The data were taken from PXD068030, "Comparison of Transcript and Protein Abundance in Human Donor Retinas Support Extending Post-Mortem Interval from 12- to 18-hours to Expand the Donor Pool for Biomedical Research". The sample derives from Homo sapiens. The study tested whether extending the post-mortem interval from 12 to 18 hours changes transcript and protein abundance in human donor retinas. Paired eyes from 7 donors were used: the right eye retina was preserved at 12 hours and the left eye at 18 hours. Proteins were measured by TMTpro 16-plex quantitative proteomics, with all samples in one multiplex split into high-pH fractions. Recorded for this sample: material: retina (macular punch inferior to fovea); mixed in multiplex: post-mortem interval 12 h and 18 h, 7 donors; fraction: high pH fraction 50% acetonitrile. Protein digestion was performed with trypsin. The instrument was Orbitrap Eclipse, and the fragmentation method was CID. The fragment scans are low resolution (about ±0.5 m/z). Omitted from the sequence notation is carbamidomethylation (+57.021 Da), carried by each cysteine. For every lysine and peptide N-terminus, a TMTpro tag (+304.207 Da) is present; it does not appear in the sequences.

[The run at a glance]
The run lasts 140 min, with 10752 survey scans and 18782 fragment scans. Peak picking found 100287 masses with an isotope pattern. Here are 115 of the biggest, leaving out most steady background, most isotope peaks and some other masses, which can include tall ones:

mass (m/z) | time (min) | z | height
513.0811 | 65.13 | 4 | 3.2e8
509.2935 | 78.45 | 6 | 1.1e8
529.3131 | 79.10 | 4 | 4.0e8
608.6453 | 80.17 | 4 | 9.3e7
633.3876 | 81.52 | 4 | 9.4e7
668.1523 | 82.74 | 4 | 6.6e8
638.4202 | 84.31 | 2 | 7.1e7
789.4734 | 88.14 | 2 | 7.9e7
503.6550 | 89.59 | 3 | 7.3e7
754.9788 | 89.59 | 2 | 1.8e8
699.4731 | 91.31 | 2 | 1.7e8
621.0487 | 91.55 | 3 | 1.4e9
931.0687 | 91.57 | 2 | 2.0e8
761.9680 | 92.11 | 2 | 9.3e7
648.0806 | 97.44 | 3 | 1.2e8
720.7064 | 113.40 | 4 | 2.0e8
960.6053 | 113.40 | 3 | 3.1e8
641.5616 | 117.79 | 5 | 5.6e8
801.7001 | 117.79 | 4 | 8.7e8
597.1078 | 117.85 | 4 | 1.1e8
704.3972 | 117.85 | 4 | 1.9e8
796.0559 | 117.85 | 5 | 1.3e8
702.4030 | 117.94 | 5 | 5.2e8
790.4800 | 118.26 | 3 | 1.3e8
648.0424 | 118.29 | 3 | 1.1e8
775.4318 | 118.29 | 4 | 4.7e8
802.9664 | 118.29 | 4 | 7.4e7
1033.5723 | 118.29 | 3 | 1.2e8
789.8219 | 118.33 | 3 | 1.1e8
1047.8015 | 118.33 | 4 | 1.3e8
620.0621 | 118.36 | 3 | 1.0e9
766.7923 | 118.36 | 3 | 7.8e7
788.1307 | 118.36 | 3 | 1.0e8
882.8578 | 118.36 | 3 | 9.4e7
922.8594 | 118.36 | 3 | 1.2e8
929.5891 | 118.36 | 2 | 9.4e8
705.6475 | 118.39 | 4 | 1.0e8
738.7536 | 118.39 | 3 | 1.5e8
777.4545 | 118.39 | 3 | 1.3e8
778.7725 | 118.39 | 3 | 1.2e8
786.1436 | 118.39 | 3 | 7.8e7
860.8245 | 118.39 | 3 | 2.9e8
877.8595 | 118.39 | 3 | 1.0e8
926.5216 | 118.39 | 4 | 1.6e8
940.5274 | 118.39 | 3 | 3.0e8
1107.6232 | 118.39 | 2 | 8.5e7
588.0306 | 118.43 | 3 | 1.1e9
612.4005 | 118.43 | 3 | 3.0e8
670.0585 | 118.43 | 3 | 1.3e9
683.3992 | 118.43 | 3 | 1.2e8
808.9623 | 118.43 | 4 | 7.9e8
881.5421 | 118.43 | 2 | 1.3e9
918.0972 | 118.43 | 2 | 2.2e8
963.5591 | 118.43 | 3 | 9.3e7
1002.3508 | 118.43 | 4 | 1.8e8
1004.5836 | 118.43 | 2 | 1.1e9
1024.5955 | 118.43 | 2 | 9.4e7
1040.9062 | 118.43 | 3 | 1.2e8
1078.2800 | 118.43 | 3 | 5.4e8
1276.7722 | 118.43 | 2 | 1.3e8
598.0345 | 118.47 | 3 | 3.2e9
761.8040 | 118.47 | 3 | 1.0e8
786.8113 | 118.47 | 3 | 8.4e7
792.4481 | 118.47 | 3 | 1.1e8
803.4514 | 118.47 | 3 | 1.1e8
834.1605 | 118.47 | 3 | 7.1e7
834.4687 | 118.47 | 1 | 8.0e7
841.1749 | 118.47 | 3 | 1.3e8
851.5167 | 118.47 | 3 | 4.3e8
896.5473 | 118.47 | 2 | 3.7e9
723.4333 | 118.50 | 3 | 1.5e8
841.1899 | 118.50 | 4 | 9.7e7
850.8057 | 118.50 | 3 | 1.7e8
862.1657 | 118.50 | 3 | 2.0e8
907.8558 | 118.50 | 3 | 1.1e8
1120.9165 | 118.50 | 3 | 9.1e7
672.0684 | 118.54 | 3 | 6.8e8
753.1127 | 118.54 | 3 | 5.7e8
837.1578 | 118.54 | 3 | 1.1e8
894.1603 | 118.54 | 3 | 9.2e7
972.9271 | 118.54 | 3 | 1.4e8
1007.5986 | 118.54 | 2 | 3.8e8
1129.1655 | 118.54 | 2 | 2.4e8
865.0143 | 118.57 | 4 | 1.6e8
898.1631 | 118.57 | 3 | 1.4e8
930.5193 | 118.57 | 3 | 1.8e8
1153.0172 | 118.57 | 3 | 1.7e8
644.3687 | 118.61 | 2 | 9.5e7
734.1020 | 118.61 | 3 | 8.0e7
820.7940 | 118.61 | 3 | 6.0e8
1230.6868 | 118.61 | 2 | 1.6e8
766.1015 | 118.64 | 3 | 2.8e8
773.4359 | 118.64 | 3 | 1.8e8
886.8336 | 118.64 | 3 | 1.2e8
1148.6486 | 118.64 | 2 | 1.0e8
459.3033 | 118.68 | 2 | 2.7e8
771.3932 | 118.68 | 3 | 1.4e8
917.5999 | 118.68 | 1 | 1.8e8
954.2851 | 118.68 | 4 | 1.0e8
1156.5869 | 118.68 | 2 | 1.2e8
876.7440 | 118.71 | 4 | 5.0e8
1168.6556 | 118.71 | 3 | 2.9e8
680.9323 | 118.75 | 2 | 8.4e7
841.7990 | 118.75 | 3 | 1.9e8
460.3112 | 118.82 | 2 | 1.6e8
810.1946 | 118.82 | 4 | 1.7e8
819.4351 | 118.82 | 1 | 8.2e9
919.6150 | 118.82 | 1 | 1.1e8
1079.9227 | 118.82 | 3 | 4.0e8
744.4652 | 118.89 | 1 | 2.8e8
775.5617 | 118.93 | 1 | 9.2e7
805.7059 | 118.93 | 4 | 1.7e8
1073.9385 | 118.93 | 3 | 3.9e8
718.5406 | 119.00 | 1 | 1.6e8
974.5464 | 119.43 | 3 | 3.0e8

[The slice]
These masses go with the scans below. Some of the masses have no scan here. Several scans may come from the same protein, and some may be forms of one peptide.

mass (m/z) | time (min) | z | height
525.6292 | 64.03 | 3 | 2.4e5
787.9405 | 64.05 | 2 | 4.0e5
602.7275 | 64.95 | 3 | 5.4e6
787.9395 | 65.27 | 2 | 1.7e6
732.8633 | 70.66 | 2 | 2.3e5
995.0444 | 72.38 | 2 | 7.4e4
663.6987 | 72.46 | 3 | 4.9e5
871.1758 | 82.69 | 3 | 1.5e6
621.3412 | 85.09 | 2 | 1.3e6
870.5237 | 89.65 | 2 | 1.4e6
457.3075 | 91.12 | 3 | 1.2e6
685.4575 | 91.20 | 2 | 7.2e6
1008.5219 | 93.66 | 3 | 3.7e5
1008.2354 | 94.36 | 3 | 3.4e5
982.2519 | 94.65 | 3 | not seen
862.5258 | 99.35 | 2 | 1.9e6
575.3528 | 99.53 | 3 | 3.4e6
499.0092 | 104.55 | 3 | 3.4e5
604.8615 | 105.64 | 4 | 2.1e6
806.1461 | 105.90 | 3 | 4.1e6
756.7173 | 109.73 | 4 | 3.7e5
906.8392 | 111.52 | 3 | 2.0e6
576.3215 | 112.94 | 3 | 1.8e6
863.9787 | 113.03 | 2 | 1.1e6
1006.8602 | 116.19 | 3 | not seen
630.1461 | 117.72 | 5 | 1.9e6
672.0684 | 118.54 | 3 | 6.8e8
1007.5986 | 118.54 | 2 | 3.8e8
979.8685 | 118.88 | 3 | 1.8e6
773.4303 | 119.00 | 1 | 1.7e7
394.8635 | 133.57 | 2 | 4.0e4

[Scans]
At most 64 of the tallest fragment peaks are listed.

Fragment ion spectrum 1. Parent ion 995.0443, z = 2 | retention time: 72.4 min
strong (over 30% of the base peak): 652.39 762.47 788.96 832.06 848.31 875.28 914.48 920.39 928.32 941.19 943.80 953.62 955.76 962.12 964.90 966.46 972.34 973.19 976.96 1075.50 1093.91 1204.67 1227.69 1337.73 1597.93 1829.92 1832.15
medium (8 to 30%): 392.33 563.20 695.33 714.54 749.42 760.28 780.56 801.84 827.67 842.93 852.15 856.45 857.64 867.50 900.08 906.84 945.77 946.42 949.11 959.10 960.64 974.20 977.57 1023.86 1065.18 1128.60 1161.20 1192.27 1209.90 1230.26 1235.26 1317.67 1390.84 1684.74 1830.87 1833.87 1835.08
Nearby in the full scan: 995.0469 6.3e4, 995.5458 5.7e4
Interpretation: SPASDLLSFDSNK
Est. probability: 0.90
What each peak is:
ion	m/z
y3	652.39
y5	914.48
y8	1227.69
y12	1597.93
b1	392.33
b5	762.47
b6	875.28
b8	1075.50
b10	1337.73
y4-H2O	749.42
b9-H2O	1204.67
a7	960.64

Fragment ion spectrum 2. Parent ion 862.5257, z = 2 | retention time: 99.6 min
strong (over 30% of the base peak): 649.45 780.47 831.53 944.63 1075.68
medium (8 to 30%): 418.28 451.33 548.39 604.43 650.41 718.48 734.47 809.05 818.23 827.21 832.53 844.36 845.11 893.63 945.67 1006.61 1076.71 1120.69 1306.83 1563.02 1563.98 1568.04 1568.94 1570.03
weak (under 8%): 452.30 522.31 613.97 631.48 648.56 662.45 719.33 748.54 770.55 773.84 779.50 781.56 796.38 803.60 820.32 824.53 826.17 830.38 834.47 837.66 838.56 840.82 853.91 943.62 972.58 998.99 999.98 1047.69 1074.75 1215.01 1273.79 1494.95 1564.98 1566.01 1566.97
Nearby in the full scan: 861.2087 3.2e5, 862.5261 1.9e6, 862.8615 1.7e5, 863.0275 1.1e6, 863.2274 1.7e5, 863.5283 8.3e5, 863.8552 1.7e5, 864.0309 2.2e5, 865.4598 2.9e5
Interpretation: LWNLLMPTK
Est. probability: 0.99
What each peak is:
ion	m/z
y1	451.33
y3	649.45
y4	780.47
y5	893.63
y6	1006.61
y7	1120.69
y8	1306.83
b1	418.28
b2	604.43
b3	718.48
b4	831.53
b5	944.63
b6	1075.68
b8	1273.79
y3-H2O	631.48
a4	803.60
a6	1047.69
y1 M+1	452.30
y3 M+1	650.41
b3 M+1	719.33
y4 M+1	781.56
b4 M+1	832.53
b5 M+1	945.67
b6 M+1	1076.71

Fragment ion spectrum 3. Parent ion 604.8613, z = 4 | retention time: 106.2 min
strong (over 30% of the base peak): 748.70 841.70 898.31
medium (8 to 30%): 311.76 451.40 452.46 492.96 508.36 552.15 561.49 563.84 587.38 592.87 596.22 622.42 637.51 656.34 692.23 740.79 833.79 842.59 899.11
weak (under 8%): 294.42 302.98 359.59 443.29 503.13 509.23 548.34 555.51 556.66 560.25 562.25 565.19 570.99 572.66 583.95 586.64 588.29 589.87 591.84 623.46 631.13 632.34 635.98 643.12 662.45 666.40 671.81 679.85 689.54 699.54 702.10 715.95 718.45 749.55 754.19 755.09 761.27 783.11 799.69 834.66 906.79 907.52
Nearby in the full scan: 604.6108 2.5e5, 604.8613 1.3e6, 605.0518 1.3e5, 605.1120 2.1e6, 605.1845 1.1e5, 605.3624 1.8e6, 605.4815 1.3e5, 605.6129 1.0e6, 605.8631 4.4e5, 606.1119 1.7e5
Interpretation: VVSVLTVLHQDWLNGK
Est. probability: 0.98
What each peak is:
ion	m/z
y1	451.40
y2	508.36
y3	622.42
y3++	311.76
b4	689.54
b11++	748.70
b12++	841.70
b13++	898.31
y2 M+1	509.23
y3 M+1	623.46

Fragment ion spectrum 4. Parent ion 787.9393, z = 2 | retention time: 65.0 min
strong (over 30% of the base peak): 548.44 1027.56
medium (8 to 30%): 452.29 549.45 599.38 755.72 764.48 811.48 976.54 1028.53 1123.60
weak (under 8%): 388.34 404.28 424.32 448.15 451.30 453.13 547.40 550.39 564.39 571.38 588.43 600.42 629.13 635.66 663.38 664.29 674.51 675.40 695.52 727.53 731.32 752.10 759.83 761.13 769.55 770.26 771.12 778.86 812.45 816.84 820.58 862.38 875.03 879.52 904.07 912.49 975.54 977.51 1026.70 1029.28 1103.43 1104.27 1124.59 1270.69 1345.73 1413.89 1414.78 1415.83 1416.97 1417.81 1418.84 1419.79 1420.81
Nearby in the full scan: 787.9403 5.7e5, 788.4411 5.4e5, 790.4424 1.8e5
Interpretation: FFPDTDPK
Est. probability: 0.99
What each peak is:
ion	m/z
y1	451.30
y2	548.44
y3	663.38
y4	764.48
y5	879.52
y6	976.54
y7	1123.60
b1	452.29
b2	599.38
b4	811.48
b5	912.49
b6	1027.56
b7	1124.59
a1	424.32
a2	571.38
b1 M+1	453.13
y2 M+1	549.45
b2 M+1	600.42
y3 M+1	664.29
b4 M+1	812.45
y6 M+1	977.51
b6 M+1	1028.53

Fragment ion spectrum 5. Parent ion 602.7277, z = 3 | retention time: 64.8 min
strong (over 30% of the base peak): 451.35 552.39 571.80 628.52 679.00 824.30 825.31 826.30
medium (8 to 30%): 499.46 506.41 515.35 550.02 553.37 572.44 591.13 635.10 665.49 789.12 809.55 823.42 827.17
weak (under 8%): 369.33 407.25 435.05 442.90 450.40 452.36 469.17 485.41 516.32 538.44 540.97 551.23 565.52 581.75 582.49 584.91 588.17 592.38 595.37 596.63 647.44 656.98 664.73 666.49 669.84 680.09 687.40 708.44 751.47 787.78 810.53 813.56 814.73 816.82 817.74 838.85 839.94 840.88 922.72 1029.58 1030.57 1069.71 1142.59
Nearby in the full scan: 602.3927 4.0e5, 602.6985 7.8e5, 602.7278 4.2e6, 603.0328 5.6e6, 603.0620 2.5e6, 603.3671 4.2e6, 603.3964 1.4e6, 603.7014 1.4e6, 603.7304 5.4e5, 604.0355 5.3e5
Interpretation: KFLTLGSK
Est. probability: 0.90
What each peak is:
ion	m/z
y1	451.35
y2	538.44
y3	595.37
y4	708.44
y5	809.55
y6	922.72
y7	1069.71
b3++	499.46
b4++	550.02
b6++	635.10
y1 M+1	452.36
y5 M+1	810.53

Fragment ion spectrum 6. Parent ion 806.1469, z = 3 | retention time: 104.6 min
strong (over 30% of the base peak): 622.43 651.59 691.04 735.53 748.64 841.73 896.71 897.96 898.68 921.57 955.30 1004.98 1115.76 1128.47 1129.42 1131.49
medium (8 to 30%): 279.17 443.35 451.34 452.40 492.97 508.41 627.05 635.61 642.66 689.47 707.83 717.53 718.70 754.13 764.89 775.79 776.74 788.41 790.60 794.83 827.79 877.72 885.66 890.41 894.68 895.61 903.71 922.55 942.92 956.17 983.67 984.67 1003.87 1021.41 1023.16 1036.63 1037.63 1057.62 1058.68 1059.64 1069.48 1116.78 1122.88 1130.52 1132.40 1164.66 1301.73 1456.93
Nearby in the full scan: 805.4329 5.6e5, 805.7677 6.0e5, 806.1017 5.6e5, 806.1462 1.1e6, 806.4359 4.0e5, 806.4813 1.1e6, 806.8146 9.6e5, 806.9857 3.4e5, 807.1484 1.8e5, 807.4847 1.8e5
The same neutral mass as scan 3, in a different charge state, but 2 min earlier. Shared peaks include that scan's b4, b11++, b12++, b13++, y1, y2 and y3.
Interpretation: VVSVLTVLHQDWLNGK
Est. probability: 0.99
What each peak is:
ion	m/z
y1	451.34
y2	508.41
y3	622.43
y4	735.53
y5	921.57
y6	1036.63
y7	1164.66
y8	1301.73
y8++	651.59
y9++	707.83
b4	689.47
b6	903.71
b8	1115.76
b9++	627.05
b10++	691.04
b11++	748.64
b12++	841.73
b13++	897.96
b14++	955.30
b15++	983.67
y4-H2O	717.53
b6-H2O	885.66
b7-H2O	984.67
y5 M+1	922.55
y6 M+1	1037.63
b8 M+1	1116.78

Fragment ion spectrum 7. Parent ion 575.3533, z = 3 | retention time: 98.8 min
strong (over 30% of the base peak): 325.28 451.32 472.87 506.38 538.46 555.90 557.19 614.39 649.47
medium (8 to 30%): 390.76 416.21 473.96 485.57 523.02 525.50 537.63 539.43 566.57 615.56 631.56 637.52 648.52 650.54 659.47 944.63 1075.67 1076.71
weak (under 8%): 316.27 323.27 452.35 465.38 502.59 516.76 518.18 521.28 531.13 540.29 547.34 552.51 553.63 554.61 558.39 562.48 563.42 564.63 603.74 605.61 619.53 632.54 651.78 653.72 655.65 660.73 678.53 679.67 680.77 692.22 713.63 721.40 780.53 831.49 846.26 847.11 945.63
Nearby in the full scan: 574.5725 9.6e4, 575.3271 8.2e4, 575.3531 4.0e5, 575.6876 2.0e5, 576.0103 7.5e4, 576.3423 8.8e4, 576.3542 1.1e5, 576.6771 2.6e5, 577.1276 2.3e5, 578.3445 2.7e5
Same neutral mass as scan 2, in a different charge state. Shared peaks include scan 2's b4, b5, b6, y1, y3 and y4.
Interpretation: LWNLLMPTK
Est. probability: 0.99
What each peak is:
ion	m/z
y1	451.32
y3	649.47
y3++	325.28
y4	780.53
y4++	390.76
b4	831.49
b4++	416.21
b5	944.63
b5++	472.87
b6	1075.67
b6++	538.46
b8++	637.52
y3-H2O	631.56
y1 M+1	452.35
y3 M+1	650.54
b5 M+1	945.63
b6 M+1	1076.71

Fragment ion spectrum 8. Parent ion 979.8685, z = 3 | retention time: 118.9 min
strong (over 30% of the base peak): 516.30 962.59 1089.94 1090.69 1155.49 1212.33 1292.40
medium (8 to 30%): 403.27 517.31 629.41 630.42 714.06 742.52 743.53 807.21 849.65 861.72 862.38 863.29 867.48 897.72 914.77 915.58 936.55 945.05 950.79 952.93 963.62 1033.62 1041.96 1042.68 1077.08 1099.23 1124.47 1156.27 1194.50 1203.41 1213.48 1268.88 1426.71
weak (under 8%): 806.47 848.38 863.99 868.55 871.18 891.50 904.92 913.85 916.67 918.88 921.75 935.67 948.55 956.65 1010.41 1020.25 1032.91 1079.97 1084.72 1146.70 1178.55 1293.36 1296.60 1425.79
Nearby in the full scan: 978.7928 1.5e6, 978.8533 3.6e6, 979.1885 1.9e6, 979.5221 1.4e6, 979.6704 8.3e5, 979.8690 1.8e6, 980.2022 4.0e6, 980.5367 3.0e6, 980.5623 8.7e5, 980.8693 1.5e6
Interpretation: YESLASDLLEWIEQTIIILNNR
Est. probability: 0.90
What each peak is:
ion	m/z
y3	403.27
y4	516.30
y5	629.41
y6	742.52
y8	956.65
y9	1084.72
b5	868.55
b9	1296.60
b10	1425.79
b11++	806.47
b12++	863.29
b15++	1041.96
b17++	1155.49
b16-H2O++	1089.94
y4 M+1	517.31
y5 M+1	630.42

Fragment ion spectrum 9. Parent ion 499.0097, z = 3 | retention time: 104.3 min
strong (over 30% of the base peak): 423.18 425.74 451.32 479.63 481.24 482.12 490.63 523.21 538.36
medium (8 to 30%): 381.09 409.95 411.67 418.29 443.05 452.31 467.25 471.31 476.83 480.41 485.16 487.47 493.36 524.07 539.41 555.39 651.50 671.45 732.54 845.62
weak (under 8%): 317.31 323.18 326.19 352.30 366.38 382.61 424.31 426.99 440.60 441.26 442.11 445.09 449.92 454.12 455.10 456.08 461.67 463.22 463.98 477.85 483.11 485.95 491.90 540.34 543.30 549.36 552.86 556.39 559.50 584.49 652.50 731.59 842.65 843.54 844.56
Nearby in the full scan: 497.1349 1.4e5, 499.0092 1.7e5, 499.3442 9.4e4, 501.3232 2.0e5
Interpretation: LLSILLSK
Est. probability: 0.45
Other contenders: ILSILLSK (0.45)
Mass alone cannot separate the I and L versions.
What each peak is, assuming the first:
ion	m/z
y1	451.32
y2	538.36
y3	651.50
b1	418.29
b4	731.59
b5	844.56
b5++	423.18
b6++	479.63
b7++	523.21
precursor-H2O+++	493.36
y1 M+1	452.31

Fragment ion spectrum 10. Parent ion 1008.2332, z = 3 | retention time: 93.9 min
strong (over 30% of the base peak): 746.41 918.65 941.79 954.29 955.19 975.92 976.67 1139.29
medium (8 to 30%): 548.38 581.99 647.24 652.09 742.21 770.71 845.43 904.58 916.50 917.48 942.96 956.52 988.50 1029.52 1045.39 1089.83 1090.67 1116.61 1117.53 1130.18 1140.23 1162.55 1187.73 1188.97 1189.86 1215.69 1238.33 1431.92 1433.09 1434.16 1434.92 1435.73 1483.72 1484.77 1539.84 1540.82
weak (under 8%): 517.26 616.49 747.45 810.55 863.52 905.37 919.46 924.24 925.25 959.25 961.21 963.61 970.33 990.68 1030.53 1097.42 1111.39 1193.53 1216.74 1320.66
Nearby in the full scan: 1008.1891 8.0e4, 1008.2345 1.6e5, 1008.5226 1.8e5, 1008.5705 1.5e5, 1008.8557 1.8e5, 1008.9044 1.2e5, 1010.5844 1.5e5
Interpretation: WFYIDFGGLKPAGSEPTPK
Est. probability: 0.99
What each peak is:
ion	m/z
y2	548.38
y4	746.41
y10++	810.55
y13++	924.24
y13+++	616.49
y17++	1193.53
b5	1029.52
b10++	918.65
b15++	1139.29
b17++	1238.33
b7-H2O	1215.69
b15-H2O++	1130.18
y9 or b16++	1187.73
y4 M+1	747.45
b5 M+1	1030.53
b7-H2O M+1	1216.74

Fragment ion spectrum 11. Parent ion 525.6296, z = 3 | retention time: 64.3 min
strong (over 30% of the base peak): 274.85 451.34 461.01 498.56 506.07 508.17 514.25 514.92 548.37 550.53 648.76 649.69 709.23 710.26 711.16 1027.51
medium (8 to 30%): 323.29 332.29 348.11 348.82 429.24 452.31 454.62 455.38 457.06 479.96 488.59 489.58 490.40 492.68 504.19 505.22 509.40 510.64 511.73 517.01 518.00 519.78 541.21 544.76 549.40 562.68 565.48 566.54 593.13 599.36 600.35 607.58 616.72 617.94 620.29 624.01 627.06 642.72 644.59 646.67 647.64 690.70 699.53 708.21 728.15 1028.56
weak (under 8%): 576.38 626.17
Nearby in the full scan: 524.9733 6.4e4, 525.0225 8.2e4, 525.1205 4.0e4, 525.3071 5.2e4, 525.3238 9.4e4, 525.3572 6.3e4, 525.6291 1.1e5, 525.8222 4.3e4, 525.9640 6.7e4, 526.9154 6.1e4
The same neutral mass as scan 4, in a different charge state. Shared peaks include that scan's b2, b6, y1 and y2.
Interpretation: FFPDTDPK
Est. probability: 0.98
What each peak is:
ion	m/z
y1	451.34
y2	548.37
y2++	274.85
y3++	332.29
b2	599.36
b5++	457.06
b6	1027.51
b6++	514.25
y7++ or b7++	562.68
precursor-H2O+++	519.78
y2 M+1	549.40
b2 M+1	600.35
b6 M+1	1028.56

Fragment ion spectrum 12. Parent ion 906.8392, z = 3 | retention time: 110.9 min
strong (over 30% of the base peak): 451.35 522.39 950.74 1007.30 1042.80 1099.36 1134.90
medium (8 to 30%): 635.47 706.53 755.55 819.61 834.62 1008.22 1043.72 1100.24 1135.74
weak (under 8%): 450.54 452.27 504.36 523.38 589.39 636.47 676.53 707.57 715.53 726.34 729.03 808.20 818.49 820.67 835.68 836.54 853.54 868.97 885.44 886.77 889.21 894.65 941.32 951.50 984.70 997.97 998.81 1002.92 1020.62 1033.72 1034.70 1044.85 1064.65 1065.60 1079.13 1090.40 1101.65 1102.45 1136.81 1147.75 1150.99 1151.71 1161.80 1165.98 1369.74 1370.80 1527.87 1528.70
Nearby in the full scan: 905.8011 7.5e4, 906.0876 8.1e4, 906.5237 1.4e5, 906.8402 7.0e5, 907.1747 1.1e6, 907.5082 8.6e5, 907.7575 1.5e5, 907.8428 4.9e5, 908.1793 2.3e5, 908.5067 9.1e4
Interpretation: NAVTQFVSSMSASADVLALAK
Est. probability: 0.99
What each peak is:
ion	m/z
y1	451.35
y2	522.39
y3	635.47
y4	706.53
y5	819.61
y7	1033.72
b3	589.39
b5	818.49
b7	1064.65
b8	1151.71
b10	1369.74
b11++	729.03
b12	1527.87
b16++	950.74
b17++	1007.30
b18++	1042.80
b19++	1099.36
b20++	1134.90
y2-H2O	504.36
b12-H2O++	755.55
b14-H2O++	834.62
y1 M+1	452.27
y2 M+1	523.38
y3 M+1	636.47
y4 M+1	707.57
y5 M+1	820.67
y7 M+1	1034.70
b10 M+1	1370.80
b12 M+1	1528.70

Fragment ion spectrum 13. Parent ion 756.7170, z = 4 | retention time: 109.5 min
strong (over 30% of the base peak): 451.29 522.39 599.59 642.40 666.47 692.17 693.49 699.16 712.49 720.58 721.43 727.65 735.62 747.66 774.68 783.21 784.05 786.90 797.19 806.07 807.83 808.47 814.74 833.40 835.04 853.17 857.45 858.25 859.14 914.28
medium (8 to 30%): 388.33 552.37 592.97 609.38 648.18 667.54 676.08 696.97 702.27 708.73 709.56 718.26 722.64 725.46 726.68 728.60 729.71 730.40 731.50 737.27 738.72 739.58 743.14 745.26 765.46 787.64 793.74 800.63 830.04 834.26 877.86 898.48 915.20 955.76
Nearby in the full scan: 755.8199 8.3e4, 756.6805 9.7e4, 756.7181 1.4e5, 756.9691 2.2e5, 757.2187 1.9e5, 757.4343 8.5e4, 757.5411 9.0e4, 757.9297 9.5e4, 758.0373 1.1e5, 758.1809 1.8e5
Interpretation: AVQQPDGLAVLGIFLKVGSAK
Est. probability: 0.99
What each peak is:
ion	m/z
y1	451.29
y2	522.39
y3	609.38
y4	666.47
y5	765.46
y10++	814.74
b4	731.50
b10++	642.40
b11++	699.16
b12++	727.65
b13++	784.05
b14++	857.45
b15++	914.28
y4 M+1	667.54

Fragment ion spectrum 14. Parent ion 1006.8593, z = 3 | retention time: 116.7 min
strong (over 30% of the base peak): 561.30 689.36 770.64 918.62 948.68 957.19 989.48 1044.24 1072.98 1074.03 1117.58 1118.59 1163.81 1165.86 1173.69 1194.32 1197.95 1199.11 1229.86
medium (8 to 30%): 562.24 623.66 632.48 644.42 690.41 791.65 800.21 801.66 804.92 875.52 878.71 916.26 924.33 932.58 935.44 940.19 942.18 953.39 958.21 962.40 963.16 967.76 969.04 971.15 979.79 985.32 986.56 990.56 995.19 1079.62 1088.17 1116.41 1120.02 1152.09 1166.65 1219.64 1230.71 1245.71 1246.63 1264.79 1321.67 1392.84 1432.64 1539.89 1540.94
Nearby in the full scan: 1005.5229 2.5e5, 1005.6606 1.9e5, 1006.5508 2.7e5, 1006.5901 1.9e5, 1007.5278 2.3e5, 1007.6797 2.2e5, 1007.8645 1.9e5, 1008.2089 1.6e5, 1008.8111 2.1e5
Interpretation: LLLFGDSITQFSFQQGGWGASLADR
Est. probability: 0.99
What each peak is:
ion	m/z
y5	561.30
y6	632.48
y7	689.36
y8	875.52
y9	932.58
y10	989.48
y11	1117.58
y12	1245.71
y12++	623.66
y18++	985.32
b3	644.42
b4	791.65
b8	1163.81
b9	1264.79
b10	1392.84
b11	1539.89
b11++	770.64
b16++	1044.24
b17++	1072.98
b18++	1165.86
b19++	1194.32
b20++	1229.86
b13-H2O++	878.71
y15-H2O++ or b12-H2O++	804.92
y7 M+1	690.41
y10 M+1	990.56
y11 M+1	1118.59
y12 M+1	1246.63
b11 M+1	1540.94

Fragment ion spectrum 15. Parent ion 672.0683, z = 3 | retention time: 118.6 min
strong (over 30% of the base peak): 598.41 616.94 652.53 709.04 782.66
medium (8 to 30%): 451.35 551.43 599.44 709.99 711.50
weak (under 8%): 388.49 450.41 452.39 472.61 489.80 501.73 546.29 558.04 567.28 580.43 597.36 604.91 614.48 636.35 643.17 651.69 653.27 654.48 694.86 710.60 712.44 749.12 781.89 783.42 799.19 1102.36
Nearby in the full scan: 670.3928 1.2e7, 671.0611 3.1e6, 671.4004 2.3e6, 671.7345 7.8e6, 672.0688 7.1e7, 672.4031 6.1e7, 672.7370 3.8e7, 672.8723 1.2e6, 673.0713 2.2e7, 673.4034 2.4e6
Interpretation: NEVLEIVMAIFK
Est. probability: 0.90
What each peak is:
ion	m/z
y1	451.35
y2	598.41
y3	711.50
b6++	501.73
b7++	551.43
b8++	616.94
b9++	652.53
b10++	709.04
y2-H2O	580.43
y4 or b11++	782.66
y1 M+1	452.39
y2 M+1	599.44
y3 M+1	712.44

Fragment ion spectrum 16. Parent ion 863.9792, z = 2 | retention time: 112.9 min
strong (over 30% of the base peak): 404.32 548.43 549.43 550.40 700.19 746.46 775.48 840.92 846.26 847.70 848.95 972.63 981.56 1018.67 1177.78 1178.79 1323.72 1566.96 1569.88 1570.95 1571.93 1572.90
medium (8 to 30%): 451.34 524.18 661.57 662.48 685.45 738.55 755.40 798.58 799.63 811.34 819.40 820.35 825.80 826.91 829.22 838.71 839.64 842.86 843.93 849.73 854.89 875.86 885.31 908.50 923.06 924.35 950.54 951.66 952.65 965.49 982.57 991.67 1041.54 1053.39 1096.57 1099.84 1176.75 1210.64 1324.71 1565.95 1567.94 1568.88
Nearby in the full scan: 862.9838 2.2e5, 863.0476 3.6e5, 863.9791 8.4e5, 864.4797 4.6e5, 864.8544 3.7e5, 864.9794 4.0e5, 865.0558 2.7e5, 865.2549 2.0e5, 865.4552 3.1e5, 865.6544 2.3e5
Interpretation: VLNDIISTMFNR
Est. probability: 0.90
What each peak is:
ion	m/z
y6	755.40
y8	981.56
y9	1096.57
y10	1210.64
y11	1323.72
b1	404.32
b4	746.46
b6	972.63
precursor-H2O++	854.89
y8 M+1	982.57
y11 M+1	1324.71

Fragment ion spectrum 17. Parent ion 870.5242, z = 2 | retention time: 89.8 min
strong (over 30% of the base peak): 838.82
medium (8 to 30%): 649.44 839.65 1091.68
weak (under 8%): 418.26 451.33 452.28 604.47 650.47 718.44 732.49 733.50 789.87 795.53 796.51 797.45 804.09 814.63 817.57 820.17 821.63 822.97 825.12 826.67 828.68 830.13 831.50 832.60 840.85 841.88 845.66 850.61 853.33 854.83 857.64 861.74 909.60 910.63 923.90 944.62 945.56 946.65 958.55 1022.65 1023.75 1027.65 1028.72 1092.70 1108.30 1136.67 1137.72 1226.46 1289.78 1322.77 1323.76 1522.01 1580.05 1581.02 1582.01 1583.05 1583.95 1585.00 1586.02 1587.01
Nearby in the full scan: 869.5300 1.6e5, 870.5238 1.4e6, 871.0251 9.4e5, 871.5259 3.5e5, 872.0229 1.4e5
Relative to scan 7, the neutral mass is about 16.00 Da heavier. The peaks in common include that scan's b4, b5, y1 and y3. Moved by the same mass: scan 7's b6 to 1091.68, y4 to 796.51.
Interpretation: LWNLLM[Oxidation]PTK
Est. probability: 0.99
What each peak is:
ion	m/z
y1	451.33
y3	649.44
y4	796.51
y5	909.60
y8	1322.77
b1	418.26
b2	604.47
b3	718.44
b4	831.50
b5	944.62
b6	1091.68
b8	1289.78
y1 M+1	452.28
y3 M+1	650.47
y4 M+1	797.45
b4 M+1	832.60
y5 M+1	910.63
b5 M+1	945.56
b6 M+1	1092.70

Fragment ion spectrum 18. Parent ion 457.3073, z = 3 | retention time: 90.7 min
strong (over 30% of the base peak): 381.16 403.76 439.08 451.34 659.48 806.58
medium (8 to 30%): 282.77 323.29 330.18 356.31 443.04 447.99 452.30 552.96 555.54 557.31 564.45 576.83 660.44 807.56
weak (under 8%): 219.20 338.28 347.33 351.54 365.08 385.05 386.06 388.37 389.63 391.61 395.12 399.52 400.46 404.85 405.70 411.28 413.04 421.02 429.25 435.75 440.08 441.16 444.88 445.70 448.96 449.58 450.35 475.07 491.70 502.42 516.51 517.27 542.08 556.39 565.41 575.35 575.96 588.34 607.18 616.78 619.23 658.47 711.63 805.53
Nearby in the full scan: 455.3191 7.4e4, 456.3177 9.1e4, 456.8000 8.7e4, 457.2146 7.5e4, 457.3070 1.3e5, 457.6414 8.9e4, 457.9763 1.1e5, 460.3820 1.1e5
Interpretation: GLLAFLK
Est. probability: 0.98
What each peak is:
ion	m/z
y1	451.34
y2	564.45
y2++	282.77
y3++	356.31
b3	588.34
b4	659.48
b4++	330.18
b5	806.58
b5++	403.76
y1 M+1	452.30
y2 M+1	565.41
b4 M+1	660.44
b5 M+1	807.56

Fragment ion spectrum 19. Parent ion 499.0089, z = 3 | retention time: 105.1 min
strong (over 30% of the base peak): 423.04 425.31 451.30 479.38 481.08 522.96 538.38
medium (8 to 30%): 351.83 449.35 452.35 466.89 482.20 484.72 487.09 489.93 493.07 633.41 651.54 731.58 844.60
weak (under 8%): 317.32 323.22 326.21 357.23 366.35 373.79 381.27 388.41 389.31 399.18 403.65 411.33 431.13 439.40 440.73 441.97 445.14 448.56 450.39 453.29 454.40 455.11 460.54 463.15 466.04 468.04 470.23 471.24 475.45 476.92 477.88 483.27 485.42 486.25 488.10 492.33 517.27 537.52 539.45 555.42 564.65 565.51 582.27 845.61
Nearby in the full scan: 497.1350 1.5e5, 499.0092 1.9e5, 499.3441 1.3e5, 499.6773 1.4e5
Interpretation: LLSILLSK
Est. probability: 0.50
Other contenders: ILSILLSK (0.50)
Mass alone cannot separate the I and L versions.
What each peak is, assuming the first:
ion	m/z
y1	451.30
y2	538.38
y3	651.54
b4	731.58
b5	844.60
b5++	423.04
b6++	479.38
b7++	522.96
y3-H2O	633.41
precursor-H2O+++	493.07
y1 M+1	452.35
b5 M+1	845.61

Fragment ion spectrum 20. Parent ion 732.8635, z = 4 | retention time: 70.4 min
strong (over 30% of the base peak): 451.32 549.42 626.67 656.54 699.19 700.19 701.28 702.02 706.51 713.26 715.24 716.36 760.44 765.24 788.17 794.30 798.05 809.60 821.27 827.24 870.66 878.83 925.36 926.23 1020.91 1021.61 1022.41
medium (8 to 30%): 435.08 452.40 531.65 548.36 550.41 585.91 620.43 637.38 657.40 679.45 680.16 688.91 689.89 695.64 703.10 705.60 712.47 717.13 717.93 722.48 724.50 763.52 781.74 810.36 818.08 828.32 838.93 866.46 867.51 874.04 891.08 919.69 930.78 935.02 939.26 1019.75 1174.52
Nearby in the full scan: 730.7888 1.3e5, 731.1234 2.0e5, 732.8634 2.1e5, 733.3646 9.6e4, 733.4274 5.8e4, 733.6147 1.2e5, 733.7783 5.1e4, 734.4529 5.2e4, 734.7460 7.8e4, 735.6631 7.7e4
Interpretation: no reliable match

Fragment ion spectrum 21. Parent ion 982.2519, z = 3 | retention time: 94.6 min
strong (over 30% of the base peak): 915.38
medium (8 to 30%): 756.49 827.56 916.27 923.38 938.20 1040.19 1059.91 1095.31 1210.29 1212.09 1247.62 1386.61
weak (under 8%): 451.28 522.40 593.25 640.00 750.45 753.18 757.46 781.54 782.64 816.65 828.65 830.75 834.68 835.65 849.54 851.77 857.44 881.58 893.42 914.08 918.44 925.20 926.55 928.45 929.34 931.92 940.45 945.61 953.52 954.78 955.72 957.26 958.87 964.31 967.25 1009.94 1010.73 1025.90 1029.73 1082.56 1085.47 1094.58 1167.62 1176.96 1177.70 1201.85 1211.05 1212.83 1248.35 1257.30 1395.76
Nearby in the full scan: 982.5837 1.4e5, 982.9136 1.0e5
Interpretation: KGFSYLVTGVTTVGVAYAAK
Est. probability: 0.99
What each peak is:
ion	m/z
y1	451.28
y2	522.40
y4	756.49
y5	827.56
y6	926.55
y8	1082.56
b11++	881.58
b15++	1059.91
b16++	1095.31
b18++	1212.09
b19++	1247.62
y4 M+1	757.46
y5 M+1	828.65

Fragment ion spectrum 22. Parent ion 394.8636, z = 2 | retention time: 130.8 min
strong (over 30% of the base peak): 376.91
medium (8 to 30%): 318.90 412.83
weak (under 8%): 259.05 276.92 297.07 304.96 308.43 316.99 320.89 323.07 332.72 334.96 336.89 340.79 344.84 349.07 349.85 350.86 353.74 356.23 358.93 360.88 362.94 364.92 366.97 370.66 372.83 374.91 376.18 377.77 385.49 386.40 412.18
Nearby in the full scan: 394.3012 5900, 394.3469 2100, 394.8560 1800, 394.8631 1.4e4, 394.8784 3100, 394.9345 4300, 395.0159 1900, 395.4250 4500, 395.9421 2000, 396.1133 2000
Interpretation: none found

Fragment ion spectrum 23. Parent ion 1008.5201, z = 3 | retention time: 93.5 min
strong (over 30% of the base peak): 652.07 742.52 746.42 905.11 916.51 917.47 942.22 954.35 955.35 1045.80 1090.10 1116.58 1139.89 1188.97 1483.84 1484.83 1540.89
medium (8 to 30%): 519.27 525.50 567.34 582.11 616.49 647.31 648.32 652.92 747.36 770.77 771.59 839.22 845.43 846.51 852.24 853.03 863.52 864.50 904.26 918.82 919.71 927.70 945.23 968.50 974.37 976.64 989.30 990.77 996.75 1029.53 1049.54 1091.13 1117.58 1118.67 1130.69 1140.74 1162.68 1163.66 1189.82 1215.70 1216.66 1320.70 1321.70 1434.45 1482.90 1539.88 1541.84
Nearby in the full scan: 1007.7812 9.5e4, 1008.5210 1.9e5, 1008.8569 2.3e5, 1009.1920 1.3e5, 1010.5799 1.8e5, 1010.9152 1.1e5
Interpretation: DFPGAAGEISAYGPGLVSIAVVQDGDGR via the M+1 peak
Est. probability: 0.35
What each peak is:
ion	m/z
y5	519.27
y6	647.31
y7	746.42
y8	845.43
y9	916.51
y10	1029.53
y11	1116.58
y12	1215.70
y15	1482.90
y16	1539.88
y17++	852.24
b2	567.34
b6	863.52
b8	1049.54
b9	1162.68
b11	1320.70
b12	1483.84
b13	1540.89
b17++	954.35
b22++	1188.97
b15-H2O++	839.22
b17-H2O++	945.23
y6 M+1	648.32
y7 M+1	747.36
y8 M+1	846.51
b6 M+1	864.50
y11 M+1	1117.58
y12 M+1	1216.66
b11 M+1	1321.70
b12 M+1	1484.83
b13 M+1	1541.84

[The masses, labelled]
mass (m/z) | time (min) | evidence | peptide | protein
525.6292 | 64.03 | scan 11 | FFPDTDPK | RCVRN
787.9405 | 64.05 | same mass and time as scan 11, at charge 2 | FFPDTDPK | RCVRN
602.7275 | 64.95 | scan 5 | KFLTLGSK | EPB41L2 (or a close relative)
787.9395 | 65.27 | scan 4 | FFPDTDPK | RCVRN
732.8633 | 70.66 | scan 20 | unlabelled | -
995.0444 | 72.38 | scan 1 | SPASDLLSFDSNK | IMPG1
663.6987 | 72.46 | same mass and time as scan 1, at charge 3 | SPASDLLSFDSNK | IMPG1
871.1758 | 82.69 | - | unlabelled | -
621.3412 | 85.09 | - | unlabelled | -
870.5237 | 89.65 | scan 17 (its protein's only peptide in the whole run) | LWNLLM[Oxidation]PTK | ELMOD2 (rests on one peptide)
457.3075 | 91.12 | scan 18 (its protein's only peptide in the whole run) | GLLAFLK | AGPAT3 (rests on one peptide)
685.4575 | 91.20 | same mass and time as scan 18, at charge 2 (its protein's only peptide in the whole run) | GLLAFLK | AGPAT3 (rests on one peptide)
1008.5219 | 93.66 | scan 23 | DFPGAAGEISAYGPGLVSIAVVQDGDGR via the M+1 peak (only a guess) | EPB41L2, if the peptide is right
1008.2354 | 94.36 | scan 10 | WFYIDFGGLKPAGSEPTPK | SLC25A12
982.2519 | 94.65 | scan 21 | KGFSYLVTGVTTVGVAYAAK | UQCRFS1P1 (or a close relative)
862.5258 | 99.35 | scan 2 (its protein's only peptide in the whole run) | LWNLLMPTK | ELMOD2 (rests on one peptide)
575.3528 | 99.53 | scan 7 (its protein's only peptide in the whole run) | LWNLLMPTK | ELMOD2 (rests on one peptide)
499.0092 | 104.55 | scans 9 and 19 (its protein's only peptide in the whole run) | LLSILLSK (I or L uncertain) | AKAP17A (or a close relative) (rests on one peptide)
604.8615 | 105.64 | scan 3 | VVSVLTVLHQDWLNGK | Immunoglobulin gamma-1 heavy chain (P0DOX5) (or a close relative)
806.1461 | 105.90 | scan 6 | VVSVLTVLHQDWLNGK | Immunoglobulin gamma-1 heavy chain (P0DOX5) (or a close relative)
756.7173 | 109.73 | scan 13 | AVQQPDGLAVLGIFLKVGSAK | CA2
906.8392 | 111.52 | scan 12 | NAVTQFVSSMSASADVLALAK | UQCRFS1P1 (or a close relative)
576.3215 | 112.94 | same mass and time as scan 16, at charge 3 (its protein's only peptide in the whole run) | VLNDIISTMFNR | OSCP1 (rests on one peptide)
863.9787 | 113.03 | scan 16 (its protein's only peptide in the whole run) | VLNDIISTMFNR | OSCP1 (rests on one peptide)
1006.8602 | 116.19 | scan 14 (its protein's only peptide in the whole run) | LLLFGDSITQFSFQQGGWGASLADR | IAH1 (rests on one peptide)
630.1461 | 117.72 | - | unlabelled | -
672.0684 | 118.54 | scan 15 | NEVLEIVMAIFK | RCVRN
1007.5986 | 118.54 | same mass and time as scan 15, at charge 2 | NEVLEIVMAIFK | RCVRN
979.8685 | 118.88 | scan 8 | YESLASDLLEWIEQTIIILNNR | SPTBN1
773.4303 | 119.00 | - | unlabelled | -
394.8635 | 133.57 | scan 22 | unlabelled | -

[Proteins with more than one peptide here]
- Scans 4, 11 and 15: 2 peptides of Recoverin (RCVRN, P35243). These scans cover residues 56-63 and 120-131 of its 200 residues.
- Scans 12 and 21: 2 peptides of Putative cytochrome b-c1 complex subunit Rieske-like protein 1 (UQCRFS1P1, P0C7P4). These scans cover residues 120-160 of its 283 residues. Each could also come from a close relative.